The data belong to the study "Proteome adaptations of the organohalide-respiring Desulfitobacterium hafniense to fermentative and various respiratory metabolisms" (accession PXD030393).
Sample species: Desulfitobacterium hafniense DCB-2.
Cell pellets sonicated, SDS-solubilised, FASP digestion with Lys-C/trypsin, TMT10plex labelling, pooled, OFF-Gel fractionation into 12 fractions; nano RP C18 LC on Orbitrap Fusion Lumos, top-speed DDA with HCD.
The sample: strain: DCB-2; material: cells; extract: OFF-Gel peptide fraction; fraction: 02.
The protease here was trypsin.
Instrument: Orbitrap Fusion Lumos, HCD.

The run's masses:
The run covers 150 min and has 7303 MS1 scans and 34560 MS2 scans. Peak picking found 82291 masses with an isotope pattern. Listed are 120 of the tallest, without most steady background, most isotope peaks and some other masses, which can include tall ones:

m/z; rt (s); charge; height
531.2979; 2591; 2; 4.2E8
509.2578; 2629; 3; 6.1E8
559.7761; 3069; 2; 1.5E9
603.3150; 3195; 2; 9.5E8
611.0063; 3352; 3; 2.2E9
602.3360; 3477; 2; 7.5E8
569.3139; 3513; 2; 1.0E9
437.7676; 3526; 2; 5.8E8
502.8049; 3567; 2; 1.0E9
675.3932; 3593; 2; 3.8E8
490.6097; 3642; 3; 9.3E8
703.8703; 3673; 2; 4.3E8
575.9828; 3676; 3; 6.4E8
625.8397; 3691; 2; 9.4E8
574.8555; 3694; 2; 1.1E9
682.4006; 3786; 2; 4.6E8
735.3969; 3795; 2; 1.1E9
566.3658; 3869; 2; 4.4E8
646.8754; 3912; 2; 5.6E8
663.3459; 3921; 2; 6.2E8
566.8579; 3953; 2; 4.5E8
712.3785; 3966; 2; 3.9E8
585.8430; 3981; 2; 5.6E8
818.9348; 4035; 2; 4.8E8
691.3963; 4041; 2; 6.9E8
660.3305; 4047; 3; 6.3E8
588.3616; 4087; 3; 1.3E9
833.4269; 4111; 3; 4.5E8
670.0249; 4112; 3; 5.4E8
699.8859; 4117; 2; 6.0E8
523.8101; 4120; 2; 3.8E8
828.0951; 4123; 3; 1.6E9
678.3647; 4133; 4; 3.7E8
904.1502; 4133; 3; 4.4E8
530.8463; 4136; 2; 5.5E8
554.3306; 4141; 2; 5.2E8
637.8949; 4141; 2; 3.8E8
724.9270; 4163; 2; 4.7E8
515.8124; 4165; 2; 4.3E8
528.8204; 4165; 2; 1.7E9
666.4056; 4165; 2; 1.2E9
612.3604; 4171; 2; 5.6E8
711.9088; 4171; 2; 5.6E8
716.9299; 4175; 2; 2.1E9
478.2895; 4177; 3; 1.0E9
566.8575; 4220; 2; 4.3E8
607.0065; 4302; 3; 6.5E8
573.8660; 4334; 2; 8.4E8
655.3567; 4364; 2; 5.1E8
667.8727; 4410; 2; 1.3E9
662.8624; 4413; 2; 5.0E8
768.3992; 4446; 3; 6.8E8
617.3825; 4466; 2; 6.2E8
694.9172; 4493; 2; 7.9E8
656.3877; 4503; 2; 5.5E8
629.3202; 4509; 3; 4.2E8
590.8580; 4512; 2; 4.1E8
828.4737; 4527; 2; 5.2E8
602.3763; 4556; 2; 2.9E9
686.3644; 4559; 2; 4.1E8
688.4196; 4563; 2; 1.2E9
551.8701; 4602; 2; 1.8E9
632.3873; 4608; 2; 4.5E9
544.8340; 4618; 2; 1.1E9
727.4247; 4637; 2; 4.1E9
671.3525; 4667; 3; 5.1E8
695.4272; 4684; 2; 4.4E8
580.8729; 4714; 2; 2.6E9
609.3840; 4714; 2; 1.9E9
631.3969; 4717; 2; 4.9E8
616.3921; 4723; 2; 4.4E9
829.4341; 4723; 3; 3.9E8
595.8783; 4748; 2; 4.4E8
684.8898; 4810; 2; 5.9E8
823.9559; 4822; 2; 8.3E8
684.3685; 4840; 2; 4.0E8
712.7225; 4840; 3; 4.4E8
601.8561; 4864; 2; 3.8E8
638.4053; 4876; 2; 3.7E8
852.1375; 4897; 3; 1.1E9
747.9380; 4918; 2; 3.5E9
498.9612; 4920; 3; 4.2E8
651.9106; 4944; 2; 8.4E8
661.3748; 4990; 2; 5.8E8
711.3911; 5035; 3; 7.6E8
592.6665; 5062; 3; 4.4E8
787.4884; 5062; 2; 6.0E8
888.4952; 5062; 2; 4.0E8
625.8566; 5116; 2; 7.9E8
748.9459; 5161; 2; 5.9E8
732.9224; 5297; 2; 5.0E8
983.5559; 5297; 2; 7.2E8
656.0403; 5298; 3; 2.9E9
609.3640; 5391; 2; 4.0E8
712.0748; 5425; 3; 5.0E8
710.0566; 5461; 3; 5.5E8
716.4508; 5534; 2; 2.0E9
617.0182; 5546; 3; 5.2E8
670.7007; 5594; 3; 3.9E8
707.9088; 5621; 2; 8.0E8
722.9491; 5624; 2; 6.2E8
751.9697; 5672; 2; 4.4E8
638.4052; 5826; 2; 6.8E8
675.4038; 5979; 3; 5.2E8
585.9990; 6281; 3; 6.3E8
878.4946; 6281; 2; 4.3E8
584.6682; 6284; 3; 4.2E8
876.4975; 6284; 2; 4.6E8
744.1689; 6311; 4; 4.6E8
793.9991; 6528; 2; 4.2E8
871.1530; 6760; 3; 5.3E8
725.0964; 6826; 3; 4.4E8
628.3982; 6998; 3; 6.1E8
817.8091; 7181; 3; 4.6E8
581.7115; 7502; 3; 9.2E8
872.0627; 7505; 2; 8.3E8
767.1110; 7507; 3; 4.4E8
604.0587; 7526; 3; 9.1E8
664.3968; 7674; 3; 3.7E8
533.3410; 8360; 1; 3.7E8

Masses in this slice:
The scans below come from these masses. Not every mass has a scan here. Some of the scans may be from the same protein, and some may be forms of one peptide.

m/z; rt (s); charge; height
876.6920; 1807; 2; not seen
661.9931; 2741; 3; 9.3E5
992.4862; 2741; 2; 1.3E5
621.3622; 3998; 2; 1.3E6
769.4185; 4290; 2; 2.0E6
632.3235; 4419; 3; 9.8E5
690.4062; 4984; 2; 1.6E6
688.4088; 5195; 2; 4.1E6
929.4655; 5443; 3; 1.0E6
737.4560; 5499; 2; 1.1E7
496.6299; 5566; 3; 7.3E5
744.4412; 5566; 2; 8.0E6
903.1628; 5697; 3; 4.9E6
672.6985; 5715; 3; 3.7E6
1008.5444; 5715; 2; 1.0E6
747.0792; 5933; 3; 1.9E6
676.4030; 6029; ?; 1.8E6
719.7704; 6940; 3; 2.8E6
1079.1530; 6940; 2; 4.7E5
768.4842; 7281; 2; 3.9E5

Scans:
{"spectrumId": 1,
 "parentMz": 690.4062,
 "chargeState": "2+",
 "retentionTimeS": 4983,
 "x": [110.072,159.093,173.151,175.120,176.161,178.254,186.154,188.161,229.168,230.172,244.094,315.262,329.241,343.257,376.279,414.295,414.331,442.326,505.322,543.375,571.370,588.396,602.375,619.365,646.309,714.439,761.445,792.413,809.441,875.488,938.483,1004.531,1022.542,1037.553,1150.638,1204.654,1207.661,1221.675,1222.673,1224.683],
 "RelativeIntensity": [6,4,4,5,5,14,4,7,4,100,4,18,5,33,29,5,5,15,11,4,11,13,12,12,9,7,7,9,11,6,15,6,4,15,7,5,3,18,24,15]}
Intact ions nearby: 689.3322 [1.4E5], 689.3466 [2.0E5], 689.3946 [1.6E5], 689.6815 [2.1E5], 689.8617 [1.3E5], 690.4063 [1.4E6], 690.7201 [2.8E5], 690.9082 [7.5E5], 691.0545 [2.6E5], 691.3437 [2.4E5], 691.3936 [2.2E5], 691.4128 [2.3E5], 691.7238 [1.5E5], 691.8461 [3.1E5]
Possible sequences:
  [TMT6plex]-LVEW[Trp->Kynurenin]NEK[TMT6plex] [highly likely, 90%]
Source protein: Ribosomal RNA small subunit methyltransferase G (rsmG, Q24MA0)
What each peak is:
mz,ion
376.28,y1
505.32,y2
619.37,y3
809.44,y4
938.48,y5
1037.55,y6
343.26,b1
442.33,b2
571.37,b3
761.45,b4
875.49,b5
1004.53,b6
792.41,y4-NH3
315.26,a1
414.33,a2
543.38,a3
244.09,int NE
159.09,W immonium
230.17,cleaved tag

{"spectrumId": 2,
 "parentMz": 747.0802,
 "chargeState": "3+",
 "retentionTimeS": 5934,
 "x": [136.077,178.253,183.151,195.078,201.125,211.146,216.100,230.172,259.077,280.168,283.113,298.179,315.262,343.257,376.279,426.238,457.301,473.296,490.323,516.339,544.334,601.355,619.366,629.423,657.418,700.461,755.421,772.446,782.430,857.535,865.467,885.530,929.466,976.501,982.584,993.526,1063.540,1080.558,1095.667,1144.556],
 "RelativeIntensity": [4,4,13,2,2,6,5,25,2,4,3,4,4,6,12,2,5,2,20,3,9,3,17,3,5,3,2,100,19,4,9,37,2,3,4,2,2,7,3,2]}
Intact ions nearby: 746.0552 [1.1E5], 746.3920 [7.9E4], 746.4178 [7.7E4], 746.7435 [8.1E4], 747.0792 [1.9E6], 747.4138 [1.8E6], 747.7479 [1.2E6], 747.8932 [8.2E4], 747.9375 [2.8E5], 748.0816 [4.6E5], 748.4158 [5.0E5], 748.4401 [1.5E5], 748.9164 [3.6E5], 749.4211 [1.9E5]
Possible sequences:
  [TMT6plex]-INSLDIPISQM[Oxidation]YENK[TMT6plex] [almost certain, 99%]
Source protein: TRAP dicarboxylate transporter-DctP subunit (Dhaf_1793, B8FQE9)
What each peak is:
mz,ion
376.28,y1
490.32,y2
619.37,y3
782.43,y4
929.47,y5
1144.56,y7
343.26,b1
457.30,b2
544.33,b3
657.42,b4
772.45,b5
885.53,b6
982.58,b7
1095.67,b8
473.30,y2-NH3
601.36,y3-H2O
865.47,y5-CH4SO
993.53,y6-CH4SO
1080.56,y7-CH4SO
755.42,b5-NH3
315.26,a1
516.34,a3
629.42,a4
857.54,a6
183.15,int IP-CO
201.13,int SL
211.15,int IP
216.10,int SQ
280.17,int PIS-H2O
298.18,int PIS
426.24,int PISQ
136.08,Y immonium
230.17,cleaved tag

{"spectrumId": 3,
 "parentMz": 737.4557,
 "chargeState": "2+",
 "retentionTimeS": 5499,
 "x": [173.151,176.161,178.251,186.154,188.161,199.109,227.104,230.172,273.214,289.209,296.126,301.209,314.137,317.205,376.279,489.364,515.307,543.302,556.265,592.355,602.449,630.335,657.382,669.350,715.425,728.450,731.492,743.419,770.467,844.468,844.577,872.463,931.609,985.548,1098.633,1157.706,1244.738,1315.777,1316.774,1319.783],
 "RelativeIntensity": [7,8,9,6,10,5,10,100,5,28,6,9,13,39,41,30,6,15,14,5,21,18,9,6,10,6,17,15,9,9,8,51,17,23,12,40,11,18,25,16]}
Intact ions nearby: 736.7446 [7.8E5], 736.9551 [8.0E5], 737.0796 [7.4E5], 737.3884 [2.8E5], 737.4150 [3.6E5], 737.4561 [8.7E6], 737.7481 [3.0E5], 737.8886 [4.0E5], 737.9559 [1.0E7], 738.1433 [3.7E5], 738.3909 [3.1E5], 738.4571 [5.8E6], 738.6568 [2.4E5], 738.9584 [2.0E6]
Possible sequences:
  [TMT6plex]-SPESLEILK[TMT6plex] [almost certain, 99%]
Source protein: Methionyl-tRNA formyltransferase (fmt, B8FS80)
What each peak is:
mz,ion
376.28,y1
489.36,y2
602.45,y3
731.49,y4
844.58,y5
931.61,y6
1157.71,y8
317.21,b1
543.30,b3
630.34,b4
743.42,b5
872.46,b6
985.55,b7
1098.63,b8
289.21,a1
515.31,a3
715.43,a5
844.47,a6
728.45,parent-H2O++
199.11,int PE-CO
227.10,int PE
296.13,int PES-H2O
314.14,int PES
556.27,int PESLE
669.35,int PESLEI
230.17,cleaved tag

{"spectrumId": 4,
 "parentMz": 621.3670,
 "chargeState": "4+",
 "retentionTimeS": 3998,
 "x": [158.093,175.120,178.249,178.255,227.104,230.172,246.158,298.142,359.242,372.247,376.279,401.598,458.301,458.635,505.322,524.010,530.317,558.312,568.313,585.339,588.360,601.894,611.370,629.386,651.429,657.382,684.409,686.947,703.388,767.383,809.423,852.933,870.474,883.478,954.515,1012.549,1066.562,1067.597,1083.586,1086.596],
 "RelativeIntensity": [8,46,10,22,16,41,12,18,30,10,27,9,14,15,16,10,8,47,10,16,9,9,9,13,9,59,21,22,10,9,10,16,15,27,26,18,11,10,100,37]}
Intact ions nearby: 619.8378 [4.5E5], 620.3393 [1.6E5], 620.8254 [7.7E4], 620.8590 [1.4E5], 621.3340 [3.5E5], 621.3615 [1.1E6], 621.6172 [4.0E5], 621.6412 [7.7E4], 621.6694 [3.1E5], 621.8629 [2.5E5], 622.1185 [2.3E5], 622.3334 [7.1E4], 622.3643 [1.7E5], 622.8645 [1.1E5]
Possible sequences:
  [TMT6plex]-K[TMT6plex]K[TMT6plex]EEVALTEDM[Oxidation]EK[TMT6plex] [more likely than not, 80%]
Source protein: CRISPR-associated exonuclease Cas4 (Dhaf_3932, B8FSF9), if the peptide is right
What each peak is:
mz,ion
376.28,y1
505.32,y2
767.38,y4
601.89,b4++
401.60,b4+++
651.43,b5++
686.95,b6++
458.30,b6+++
588.36,y3-CH4SO
703.39,y4-CH4SO
230.17,cleaved tag
458.64,b6+++ M+1

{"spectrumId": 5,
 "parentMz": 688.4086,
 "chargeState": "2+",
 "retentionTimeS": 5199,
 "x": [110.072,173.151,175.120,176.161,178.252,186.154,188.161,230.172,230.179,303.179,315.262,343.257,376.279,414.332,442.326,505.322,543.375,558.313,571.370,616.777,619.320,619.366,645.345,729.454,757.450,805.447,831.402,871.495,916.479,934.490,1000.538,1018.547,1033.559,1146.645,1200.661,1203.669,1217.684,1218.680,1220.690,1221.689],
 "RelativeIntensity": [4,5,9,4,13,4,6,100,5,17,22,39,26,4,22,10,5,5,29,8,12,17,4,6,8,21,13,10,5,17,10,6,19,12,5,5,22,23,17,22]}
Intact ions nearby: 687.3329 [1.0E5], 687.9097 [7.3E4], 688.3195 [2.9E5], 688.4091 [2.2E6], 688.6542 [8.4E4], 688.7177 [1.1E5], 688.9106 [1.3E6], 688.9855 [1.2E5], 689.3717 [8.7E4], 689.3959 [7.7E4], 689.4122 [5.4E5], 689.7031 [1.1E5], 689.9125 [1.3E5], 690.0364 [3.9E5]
Against scan 1, the neutral mass is about 4.00 Da lighter. The peaks in common include that scan's b1, b2, b3, y1, y2 and y3. Moved by the same mass: that scan's b4 to 757.45, b5 to 871.50, b6 to 1000.54, y4 to 805.45, y5 to 934.49.
Possible sequences:
  [TMT6plex]-LVEWNEK[TMT6plex] [almost certain, 99%]
Source protein: Ribosomal RNA small subunit methyltransferase G (rsmG, Q24MA0)
What each peak is:
mz,ion
376.28,y1
505.32,y2
619.37,y3
805.45,y4
934.49,y5
1033.56,y6
343.26,b1
442.33,b2
571.37,b3
757.45,b4
871.50,b5
1000.54,b6
916.48,y5-H2O
315.26,a1
414.33,a2
543.38,a3
729.45,a4
230.17,cleaved tag

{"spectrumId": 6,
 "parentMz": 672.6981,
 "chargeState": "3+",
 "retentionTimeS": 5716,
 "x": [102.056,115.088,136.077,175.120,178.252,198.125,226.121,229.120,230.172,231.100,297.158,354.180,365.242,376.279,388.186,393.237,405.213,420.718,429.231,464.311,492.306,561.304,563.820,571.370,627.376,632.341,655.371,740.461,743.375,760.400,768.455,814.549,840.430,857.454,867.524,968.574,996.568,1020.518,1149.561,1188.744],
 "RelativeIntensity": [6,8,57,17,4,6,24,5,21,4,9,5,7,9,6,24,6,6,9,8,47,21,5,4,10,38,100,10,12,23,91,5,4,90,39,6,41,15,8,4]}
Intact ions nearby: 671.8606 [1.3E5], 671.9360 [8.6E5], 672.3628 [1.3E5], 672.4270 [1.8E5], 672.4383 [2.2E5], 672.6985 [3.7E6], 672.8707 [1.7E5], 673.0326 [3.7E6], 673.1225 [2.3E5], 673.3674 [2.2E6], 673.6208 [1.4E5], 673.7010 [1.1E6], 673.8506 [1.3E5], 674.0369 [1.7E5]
Possible sequences:
  [TMT6plex]-YVYIVEYPQAGVTER [almost certain, 99%]
Source protein: Uncharacterized protein (Dhaf_0649, B8FVS8)
What each peak is:
mz,ion
175.12,y1
405.21,y3
561.30,y5
632.34,y6
760.40,y7
857.45,y8
429.23,y8++
1020.52,y9
1149.56,y10
393.24,b1
492.31,b2
655.37,b3
768.46,b4
867.52,b5
996.57,b6
388.19,y3-NH3
743.38,y7-NH3
840.43,y8-NH3
420.72,y8-NH3++
365.24,a1
464.31,a2
627.38,a3
740.46,a4
968.57,a6
198.13,int PQ-CO
226.12,int PQ
229.12,int VE
231.10,int TE
297.16,int PQA
354.18,int PQAG
102.06,E immonium
136.08,Y immonium
230.17,cleaved tag

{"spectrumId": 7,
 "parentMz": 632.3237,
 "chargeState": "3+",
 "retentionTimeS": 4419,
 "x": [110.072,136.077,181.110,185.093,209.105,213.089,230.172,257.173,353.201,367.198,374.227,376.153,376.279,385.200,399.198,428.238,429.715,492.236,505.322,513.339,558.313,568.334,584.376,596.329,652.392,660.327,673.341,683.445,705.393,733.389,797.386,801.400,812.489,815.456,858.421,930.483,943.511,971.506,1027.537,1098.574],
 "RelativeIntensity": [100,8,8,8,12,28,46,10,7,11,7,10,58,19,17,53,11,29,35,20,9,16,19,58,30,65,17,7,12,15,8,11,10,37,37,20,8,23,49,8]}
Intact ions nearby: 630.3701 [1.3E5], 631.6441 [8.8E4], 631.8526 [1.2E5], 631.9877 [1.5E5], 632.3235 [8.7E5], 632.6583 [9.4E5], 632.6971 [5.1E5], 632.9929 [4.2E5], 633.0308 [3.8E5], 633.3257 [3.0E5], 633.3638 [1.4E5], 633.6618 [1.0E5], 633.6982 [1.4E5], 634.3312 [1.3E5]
Possible sequences:
  [TMT6plex]-M[Oxidation]DPAHAPDYFEK[TMT6plex] [almost certain, 99%]
Source protein: NADH:flavin oxidoreductase/NADH oxidase (Dhaf_1659, B8FPP1)
What each peak is:
mz,ion
376.28,y1
505.32,y2
652.39,y3
815.46,y4
930.48,y5
1027.54,y6
1098.57,y7
492.24,b2
660.33,b4
797.39,b5
399.20,b5++
428.24,b2-CH4SO
596.33,b4-CH4SO
733.39,b5-CH4SO
181.11,int AH-CO
185.09,int DP-CO
209.11,int AH
213.09,int DP
376.15,int PDY
110.07,H immonium
136.08,Y immonium
230.17,cleaved tag

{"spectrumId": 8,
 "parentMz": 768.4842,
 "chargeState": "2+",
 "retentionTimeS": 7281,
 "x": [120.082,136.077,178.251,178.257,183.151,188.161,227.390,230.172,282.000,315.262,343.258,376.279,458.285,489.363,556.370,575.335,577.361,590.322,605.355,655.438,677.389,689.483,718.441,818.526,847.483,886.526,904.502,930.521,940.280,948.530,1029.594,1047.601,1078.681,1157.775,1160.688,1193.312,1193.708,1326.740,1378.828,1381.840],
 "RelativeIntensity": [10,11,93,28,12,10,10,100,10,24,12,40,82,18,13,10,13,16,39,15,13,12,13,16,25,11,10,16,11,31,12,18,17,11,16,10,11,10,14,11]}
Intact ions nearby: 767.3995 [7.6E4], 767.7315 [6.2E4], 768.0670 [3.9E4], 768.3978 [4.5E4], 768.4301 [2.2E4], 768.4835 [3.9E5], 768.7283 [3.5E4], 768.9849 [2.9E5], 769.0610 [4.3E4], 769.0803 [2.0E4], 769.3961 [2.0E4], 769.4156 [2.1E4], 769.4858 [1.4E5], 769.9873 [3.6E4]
Possible sequences:
  [TMT6plex]-LDFLETVIK[TMT6plex] [almost certain, 99%]
Source protein: Ribosomal RNA small subunit methyltransferase G (rsmG, Q24MA0)
What each peak is:
mz,ion
376.28,y1
489.36,y2
689.48,y4
818.53,y5
1078.68,y7
1193.71,y8
343.26,b1
458.29,b2
605.36,b3
718.44,b4
847.48,b5
948.53,b6
1047.60,b7
1160.69,b8
930.52,b6-H2O
1029.59,b7-H2O
315.26,a1
577.36,a3
120.08,F immonium
230.17,cleaved tag

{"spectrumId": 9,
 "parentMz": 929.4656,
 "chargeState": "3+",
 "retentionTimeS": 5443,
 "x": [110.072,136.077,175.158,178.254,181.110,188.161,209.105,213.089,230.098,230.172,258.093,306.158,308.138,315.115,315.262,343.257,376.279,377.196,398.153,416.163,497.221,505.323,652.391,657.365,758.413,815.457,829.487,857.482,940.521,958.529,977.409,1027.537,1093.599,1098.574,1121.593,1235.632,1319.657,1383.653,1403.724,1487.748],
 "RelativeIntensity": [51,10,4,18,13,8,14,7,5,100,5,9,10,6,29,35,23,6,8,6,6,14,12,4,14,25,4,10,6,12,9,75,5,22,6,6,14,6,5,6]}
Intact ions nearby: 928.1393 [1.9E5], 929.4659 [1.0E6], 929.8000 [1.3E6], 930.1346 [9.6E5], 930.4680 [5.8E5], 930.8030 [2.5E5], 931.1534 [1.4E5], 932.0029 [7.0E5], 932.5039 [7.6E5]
Compared with scan 7, the neutral mass is about 891.43 Da heavier. Recurring here: that scan's y1, y2, y3, y4, y6 and y7. Moved by the same mass: that scan's b2 to 1383.65 (b10 here).
Possible sequences:
  [TMT6plex]-IPC[Carbamidomethyl]GTVTYM[Oxidation]DPAHAPDYFEK[TMT6plex] [almost certain, 99%]
Source protein: NADH:flavin oxidoreductase/NADH oxidase (Dhaf_1659, B8FPP1)
What each peak is:
mz,ion
376.28,y1
505.32,y2
652.39,y3
815.46,y4
1027.54,y6
1098.57,y7
1235.63,y8
1403.72,y10
343.26,b1
657.37,b4
758.41,b5
857.48,b6
958.53,b7
1121.59,b8
1383.65,b10
940.52,b7-H2O
1319.66,b10-CH4SO
1487.75,b12-CH4SO
315.26,a1
829.49,a6
1093.60,a8
181.11,int AH-CO
209.11,int AH
213.09,int DP
230.10,int PC[Carbamidomethyl]-CO
258.09,int PC[Carbamidomethyl]
306.16,int PAH
315.12,int PC[Carbamidomethyl]G
377.20,int PAHA
416.16,int PC[Carbamidomethyl]GT
110.07,H immonium
136.08,Y immonium
230.17,cleaved tag

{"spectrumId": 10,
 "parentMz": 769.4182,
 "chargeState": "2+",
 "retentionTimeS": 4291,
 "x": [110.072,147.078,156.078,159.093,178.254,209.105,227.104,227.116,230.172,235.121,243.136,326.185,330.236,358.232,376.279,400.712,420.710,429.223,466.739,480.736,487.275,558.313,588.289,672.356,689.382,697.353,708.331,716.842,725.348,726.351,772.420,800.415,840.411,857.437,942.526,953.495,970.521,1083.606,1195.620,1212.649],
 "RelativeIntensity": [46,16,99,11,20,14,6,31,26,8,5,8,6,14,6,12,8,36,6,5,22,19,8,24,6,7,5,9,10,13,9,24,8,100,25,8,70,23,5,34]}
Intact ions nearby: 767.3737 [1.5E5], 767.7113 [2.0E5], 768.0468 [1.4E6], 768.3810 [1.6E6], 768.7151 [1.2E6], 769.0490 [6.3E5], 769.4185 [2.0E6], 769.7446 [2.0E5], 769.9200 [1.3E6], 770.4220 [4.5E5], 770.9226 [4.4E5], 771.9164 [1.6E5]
Possible sequences:
  [TMT6plex]-QEANQGLIEVAH [almost certain, 99%]
Source protein: Cobalamin (Vitamin B12) biosynthesis CbiX protein (Dhaf_1302, B8G240)
What each peak is:
mz,ion
156.08,y1
227.12,y2
326.19,y3
358.23,b1
487.28,b2
558.31,b3
672.36,b4
800.42,b5
857.44,b6
970.52,b7
1083.61,b8
1212.65,b9
209.11,y2-H2O
840.41,b6-NH3
953.50,b7-NH3
1195.62,b9-NH3
330.24,a1
772.42,a5
942.53,a7
243.14,int IE
110.07,H immonium
230.17,cleaved tag

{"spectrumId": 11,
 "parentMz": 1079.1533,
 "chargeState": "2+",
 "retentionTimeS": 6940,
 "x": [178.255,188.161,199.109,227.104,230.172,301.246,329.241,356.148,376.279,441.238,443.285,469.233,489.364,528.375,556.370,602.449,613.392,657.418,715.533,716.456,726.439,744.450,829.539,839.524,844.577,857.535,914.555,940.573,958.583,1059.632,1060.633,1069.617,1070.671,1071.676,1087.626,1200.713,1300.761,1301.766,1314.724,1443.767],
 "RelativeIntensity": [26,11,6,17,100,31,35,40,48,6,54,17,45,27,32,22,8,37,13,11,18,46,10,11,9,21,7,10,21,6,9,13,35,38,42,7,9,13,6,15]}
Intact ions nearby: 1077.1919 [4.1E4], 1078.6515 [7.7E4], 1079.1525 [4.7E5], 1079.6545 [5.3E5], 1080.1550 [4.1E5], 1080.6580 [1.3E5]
Possible sequences:
  [TMT6plex]-VNLTSITEPEEIILK[TMT6plex] [almost certain, 99%]
Source protein: Ribosomal RNA small subunit methyltransferase G (rsmG, Q24MA0)
What each peak is:
mz,ion
376.28,y1
489.36,y2
602.45,y3
715.53,y4
844.58,y5
1070.67,y7
1300.76,y9
329.24,b1
443.29,b2
556.37,b3
657.42,b4
744.45,b5
857.54,b6
958.58,b7
1087.63,b8
726.44,b5-H2O
839.52,b6-H2O
940.57,b7-H2O
1069.62,b8-H2O
301.25,a1
528.38,a3
716.46,a5
829.54,a6
1059.63,a8
199.11,int EP-CO
227.10,int EP
356.15,int EPE
441.24,int ITEP
469.23,int PEEI
230.17,cleaved tag
1071.68,y7 M+1
1301.77,y9 M+1

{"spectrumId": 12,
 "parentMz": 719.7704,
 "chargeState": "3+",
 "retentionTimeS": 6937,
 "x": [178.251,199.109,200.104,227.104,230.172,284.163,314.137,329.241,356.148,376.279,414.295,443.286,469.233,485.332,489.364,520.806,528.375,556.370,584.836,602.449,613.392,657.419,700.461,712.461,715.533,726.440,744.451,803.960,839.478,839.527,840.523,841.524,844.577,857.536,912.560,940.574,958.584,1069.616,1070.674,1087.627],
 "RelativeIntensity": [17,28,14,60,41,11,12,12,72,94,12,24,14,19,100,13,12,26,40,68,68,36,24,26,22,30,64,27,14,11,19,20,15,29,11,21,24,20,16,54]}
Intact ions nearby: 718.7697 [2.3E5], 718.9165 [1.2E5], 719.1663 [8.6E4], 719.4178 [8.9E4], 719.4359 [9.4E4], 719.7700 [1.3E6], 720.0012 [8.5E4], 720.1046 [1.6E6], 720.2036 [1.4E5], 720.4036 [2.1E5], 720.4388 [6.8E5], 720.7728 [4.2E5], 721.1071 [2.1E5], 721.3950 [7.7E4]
Same neutral mass as scan 11, in a different charge state and at about the same time. Shared peaks include that scan's b7, b8, y1, y2, y3, y4, y5 and y7.
Possible sequences:
  [TMT6plex]-VNLTSITEPEEIILK[TMT6plex] [almost certain, 99%]
Source protein: Ribosomal RNA small subunit methyltransferase G (rsmG, Q24MA0)
What each peak is:
mz,ion
376.28,y1
489.36,y2
602.45,y3
715.53,y4
844.58,y5
1070.67,y7
329.24,b1
443.29,b2
556.37,b3
657.42,b4
744.45,b5
857.54,b6
958.58,b7
1087.63,b8
726.44,b5-H2O
839.53,b6-H2O
940.57,b7-H2O
1069.62,b8-H2O
528.38,a3
199.11,int EP-CO
227.10,int EP
356.15,int EPE
469.23,int PEEI
230.17,cleaved tag

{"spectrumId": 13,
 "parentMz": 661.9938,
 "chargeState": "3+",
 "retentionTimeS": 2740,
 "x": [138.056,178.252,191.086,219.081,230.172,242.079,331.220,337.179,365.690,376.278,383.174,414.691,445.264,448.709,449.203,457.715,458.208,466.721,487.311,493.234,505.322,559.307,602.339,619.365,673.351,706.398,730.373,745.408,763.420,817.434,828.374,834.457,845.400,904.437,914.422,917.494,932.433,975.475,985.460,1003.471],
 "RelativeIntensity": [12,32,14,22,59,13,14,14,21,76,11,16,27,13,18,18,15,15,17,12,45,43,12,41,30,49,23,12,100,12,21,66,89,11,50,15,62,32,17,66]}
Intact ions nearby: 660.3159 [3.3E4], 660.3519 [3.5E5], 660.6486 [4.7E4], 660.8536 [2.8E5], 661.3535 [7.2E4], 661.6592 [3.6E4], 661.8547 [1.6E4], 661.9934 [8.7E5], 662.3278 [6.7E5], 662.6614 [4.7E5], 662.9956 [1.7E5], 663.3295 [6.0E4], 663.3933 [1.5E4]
Possible sequences:
  [TMT6plex]-TNNNGDSAM[Oxidation]AGSNEK[TMT6plex] [almost certain, 99%]
Source protein: TRAP dicarboxylate transporter-DctP subunit (Dhaf_1793, B8FQE9)
What each peak is:
mz,ion
376.28,y1
505.32,y2
619.37,y3
706.40,y4
763.42,y5
834.46,y6
331.22,b1
445.26,b2
559.31,b3
673.35,b4
730.37,b5
845.40,b6
932.43,b7
1003.47,b8
487.31,y2-H2O
602.34,y3-NH3
745.41,y5-H2O
817.43,y6-NH3
917.49,y7-CH4SO
828.37,b6-NH3
914.42,b7-H2O
985.46,b8-H2O
904.44,a7
975.48,a8
191.09,int AM[Oxidation]-CO
219.08,int AM[Oxidation]
230.17,cleaved tag

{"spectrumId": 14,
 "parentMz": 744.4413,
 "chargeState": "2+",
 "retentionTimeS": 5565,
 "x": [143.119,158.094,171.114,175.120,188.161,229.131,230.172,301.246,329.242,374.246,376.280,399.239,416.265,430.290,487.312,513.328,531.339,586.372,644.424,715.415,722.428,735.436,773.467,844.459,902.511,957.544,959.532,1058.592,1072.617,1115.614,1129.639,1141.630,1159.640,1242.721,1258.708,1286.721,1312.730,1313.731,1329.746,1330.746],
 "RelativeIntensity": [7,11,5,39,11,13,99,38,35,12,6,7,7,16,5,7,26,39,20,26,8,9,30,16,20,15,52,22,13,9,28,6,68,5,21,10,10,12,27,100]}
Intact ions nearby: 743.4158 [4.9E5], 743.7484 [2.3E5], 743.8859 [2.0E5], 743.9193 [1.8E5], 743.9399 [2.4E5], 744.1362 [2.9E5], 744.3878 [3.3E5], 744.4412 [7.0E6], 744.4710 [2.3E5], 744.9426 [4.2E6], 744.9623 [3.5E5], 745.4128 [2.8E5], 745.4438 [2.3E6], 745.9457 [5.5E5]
Possible sequences:
  [TMT6plex]-VTTIEEGIGLAR [almost certain, 99%]
Source protein: NADH:flavin oxidoreductase/NADH oxidase (Dhaf_1659, B8FPP1)
What each peak is:
mz,ion
175.12,y1
416.27,y4
586.37,y6
715.42,y7
844.46,y8
957.54,y9
1058.59,y10
1159.64,y11
329.24,b1
430.29,b2
531.34,b3
644.42,b4
773.47,b5
902.51,b6
959.53,b7
1072.62,b8
1129.64,b9
1242.72,b10
158.09,y1-NH3
229.13,y2-NH3
399.24,y4-NH3
1141.63,y11-H2O
513.33,b3-H2O
301.25,a1
735.44,parent-H2O++
143.12,int GI-CO
171.11,int GI
230.17,cleaved tag

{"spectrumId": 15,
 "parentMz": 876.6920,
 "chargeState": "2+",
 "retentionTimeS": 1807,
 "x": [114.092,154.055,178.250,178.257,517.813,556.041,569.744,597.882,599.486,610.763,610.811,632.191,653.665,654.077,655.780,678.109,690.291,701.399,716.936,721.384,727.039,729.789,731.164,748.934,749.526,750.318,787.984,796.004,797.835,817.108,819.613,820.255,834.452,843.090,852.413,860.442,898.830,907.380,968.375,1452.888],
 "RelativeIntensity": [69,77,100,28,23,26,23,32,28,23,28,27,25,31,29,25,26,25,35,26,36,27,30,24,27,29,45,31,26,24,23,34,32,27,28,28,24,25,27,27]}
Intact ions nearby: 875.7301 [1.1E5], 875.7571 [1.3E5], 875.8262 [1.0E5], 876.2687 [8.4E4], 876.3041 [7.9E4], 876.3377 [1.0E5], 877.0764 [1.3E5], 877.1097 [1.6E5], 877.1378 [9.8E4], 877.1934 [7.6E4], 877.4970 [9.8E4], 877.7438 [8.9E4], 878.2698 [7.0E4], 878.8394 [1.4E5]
Possible sequences: no confident match

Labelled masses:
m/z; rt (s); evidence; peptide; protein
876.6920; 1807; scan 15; not assigned; -
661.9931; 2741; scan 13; [TMT6plex]-TNNNGDSAM[Oxidation]AGSNEK[TMT6plex]; TRAP dicarboxylate transporter-DctP subunit (B8FQE9)
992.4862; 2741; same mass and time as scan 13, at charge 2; [TMT6plex]-TNNNGDSAM[Oxidation]AGSNEK[TMT6plex]; TRAP dicarboxylate transporter-DctP subunit (B8FQE9)
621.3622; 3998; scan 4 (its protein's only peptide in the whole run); [TMT6plex]-K[TMT6plex]K[TMT6plex]EEVALTEDM[Oxidation]EK[TMT6plex] (uncertain); CRISPR-associated exonuclease Cas4 (B8FSF9), if the peptide is right (rests on one peptide)
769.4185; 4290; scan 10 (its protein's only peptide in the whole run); [TMT6plex]-QEANQGLIEVAH; Cobalamin (Vitamin B12) biosynthesis CbiX protein (B8G240) (rests on one peptide)
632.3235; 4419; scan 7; [TMT6plex]-M[Oxidation]DPAHAPDYFEK[TMT6plex]; NADH:flavin oxidoreductase/NADH oxidase (B8FPP1)
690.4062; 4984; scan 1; [TMT6plex]-LVEW[Trp->Kynurenin]NEK[TMT6plex]; rsmG
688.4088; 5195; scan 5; [TMT6plex]-LVEWNEK[TMT6plex]; rsmG
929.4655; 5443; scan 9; [TMT6plex]-IPC[Carbamidomethyl]GTVTYM[Oxidation]DPAHAPDYFEK[TMT6plex]; NADH:flavin oxidoreductase/NADH oxidase (B8FPP1)
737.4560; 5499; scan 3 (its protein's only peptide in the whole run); [TMT6plex]-SPESLEILK[TMT6plex]; fmt (rests on one peptide)
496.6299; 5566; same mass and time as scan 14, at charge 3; [TMT6plex]-VTTIEEGIGLAR; NADH:flavin oxidoreductase/NADH oxidase (B8FPP1)
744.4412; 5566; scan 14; [TMT6plex]-VTTIEEGIGLAR; NADH:flavin oxidoreductase/NADH oxidase (B8FPP1)
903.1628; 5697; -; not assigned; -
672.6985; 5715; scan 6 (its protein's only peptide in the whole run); [TMT6plex]-YVYIVEYPQAGVTER; Uncharacterized protein (B8FVS8) (rests on one peptide)
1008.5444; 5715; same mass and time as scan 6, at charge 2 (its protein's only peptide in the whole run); [TMT6plex]-YVYIVEYPQAGVTER; Uncharacterized protein (B8FVS8) (rests on one peptide)
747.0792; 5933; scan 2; [TMT6plex]-INSLDIPISQM[Oxidation]YENK[TMT6plex]; TRAP dicarboxylate transporter-DctP subunit (B8FQE9)
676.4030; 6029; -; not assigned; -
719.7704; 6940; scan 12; [TMT6plex]-VNLTSITEPEEIILK[TMT6plex]; rsmG
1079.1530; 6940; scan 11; [TMT6plex]-VNLTSITEPEEIILK[TMT6plex]; rsmG
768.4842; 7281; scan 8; [TMT6plex]-LDFLETVIK[TMT6plex]; rsmG

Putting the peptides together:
- Scans 1, 5, 8, 11 and 12: 3 peptides of Ribosomal RNA small subunit methyltransferase G (rsmG, Q24MA0). These scans cover residues 36-57 and 107-115 of its 239 residues.
- Scans 2 and 13: 2 peptides of TRAP dicarboxylate transporter-DctP subunit (Dhaf_1793, B8FQE9). These scans cover residues 24-38 and 218-232 of its 346 residues.
- Scans 7, 9 and 14: 3 peptides of NADH:flavin oxidoreductase/NADH oxidase (Dhaf_1659, B8FPP1). These scans cover residues 298-309 and 387-406 of its 748 residues.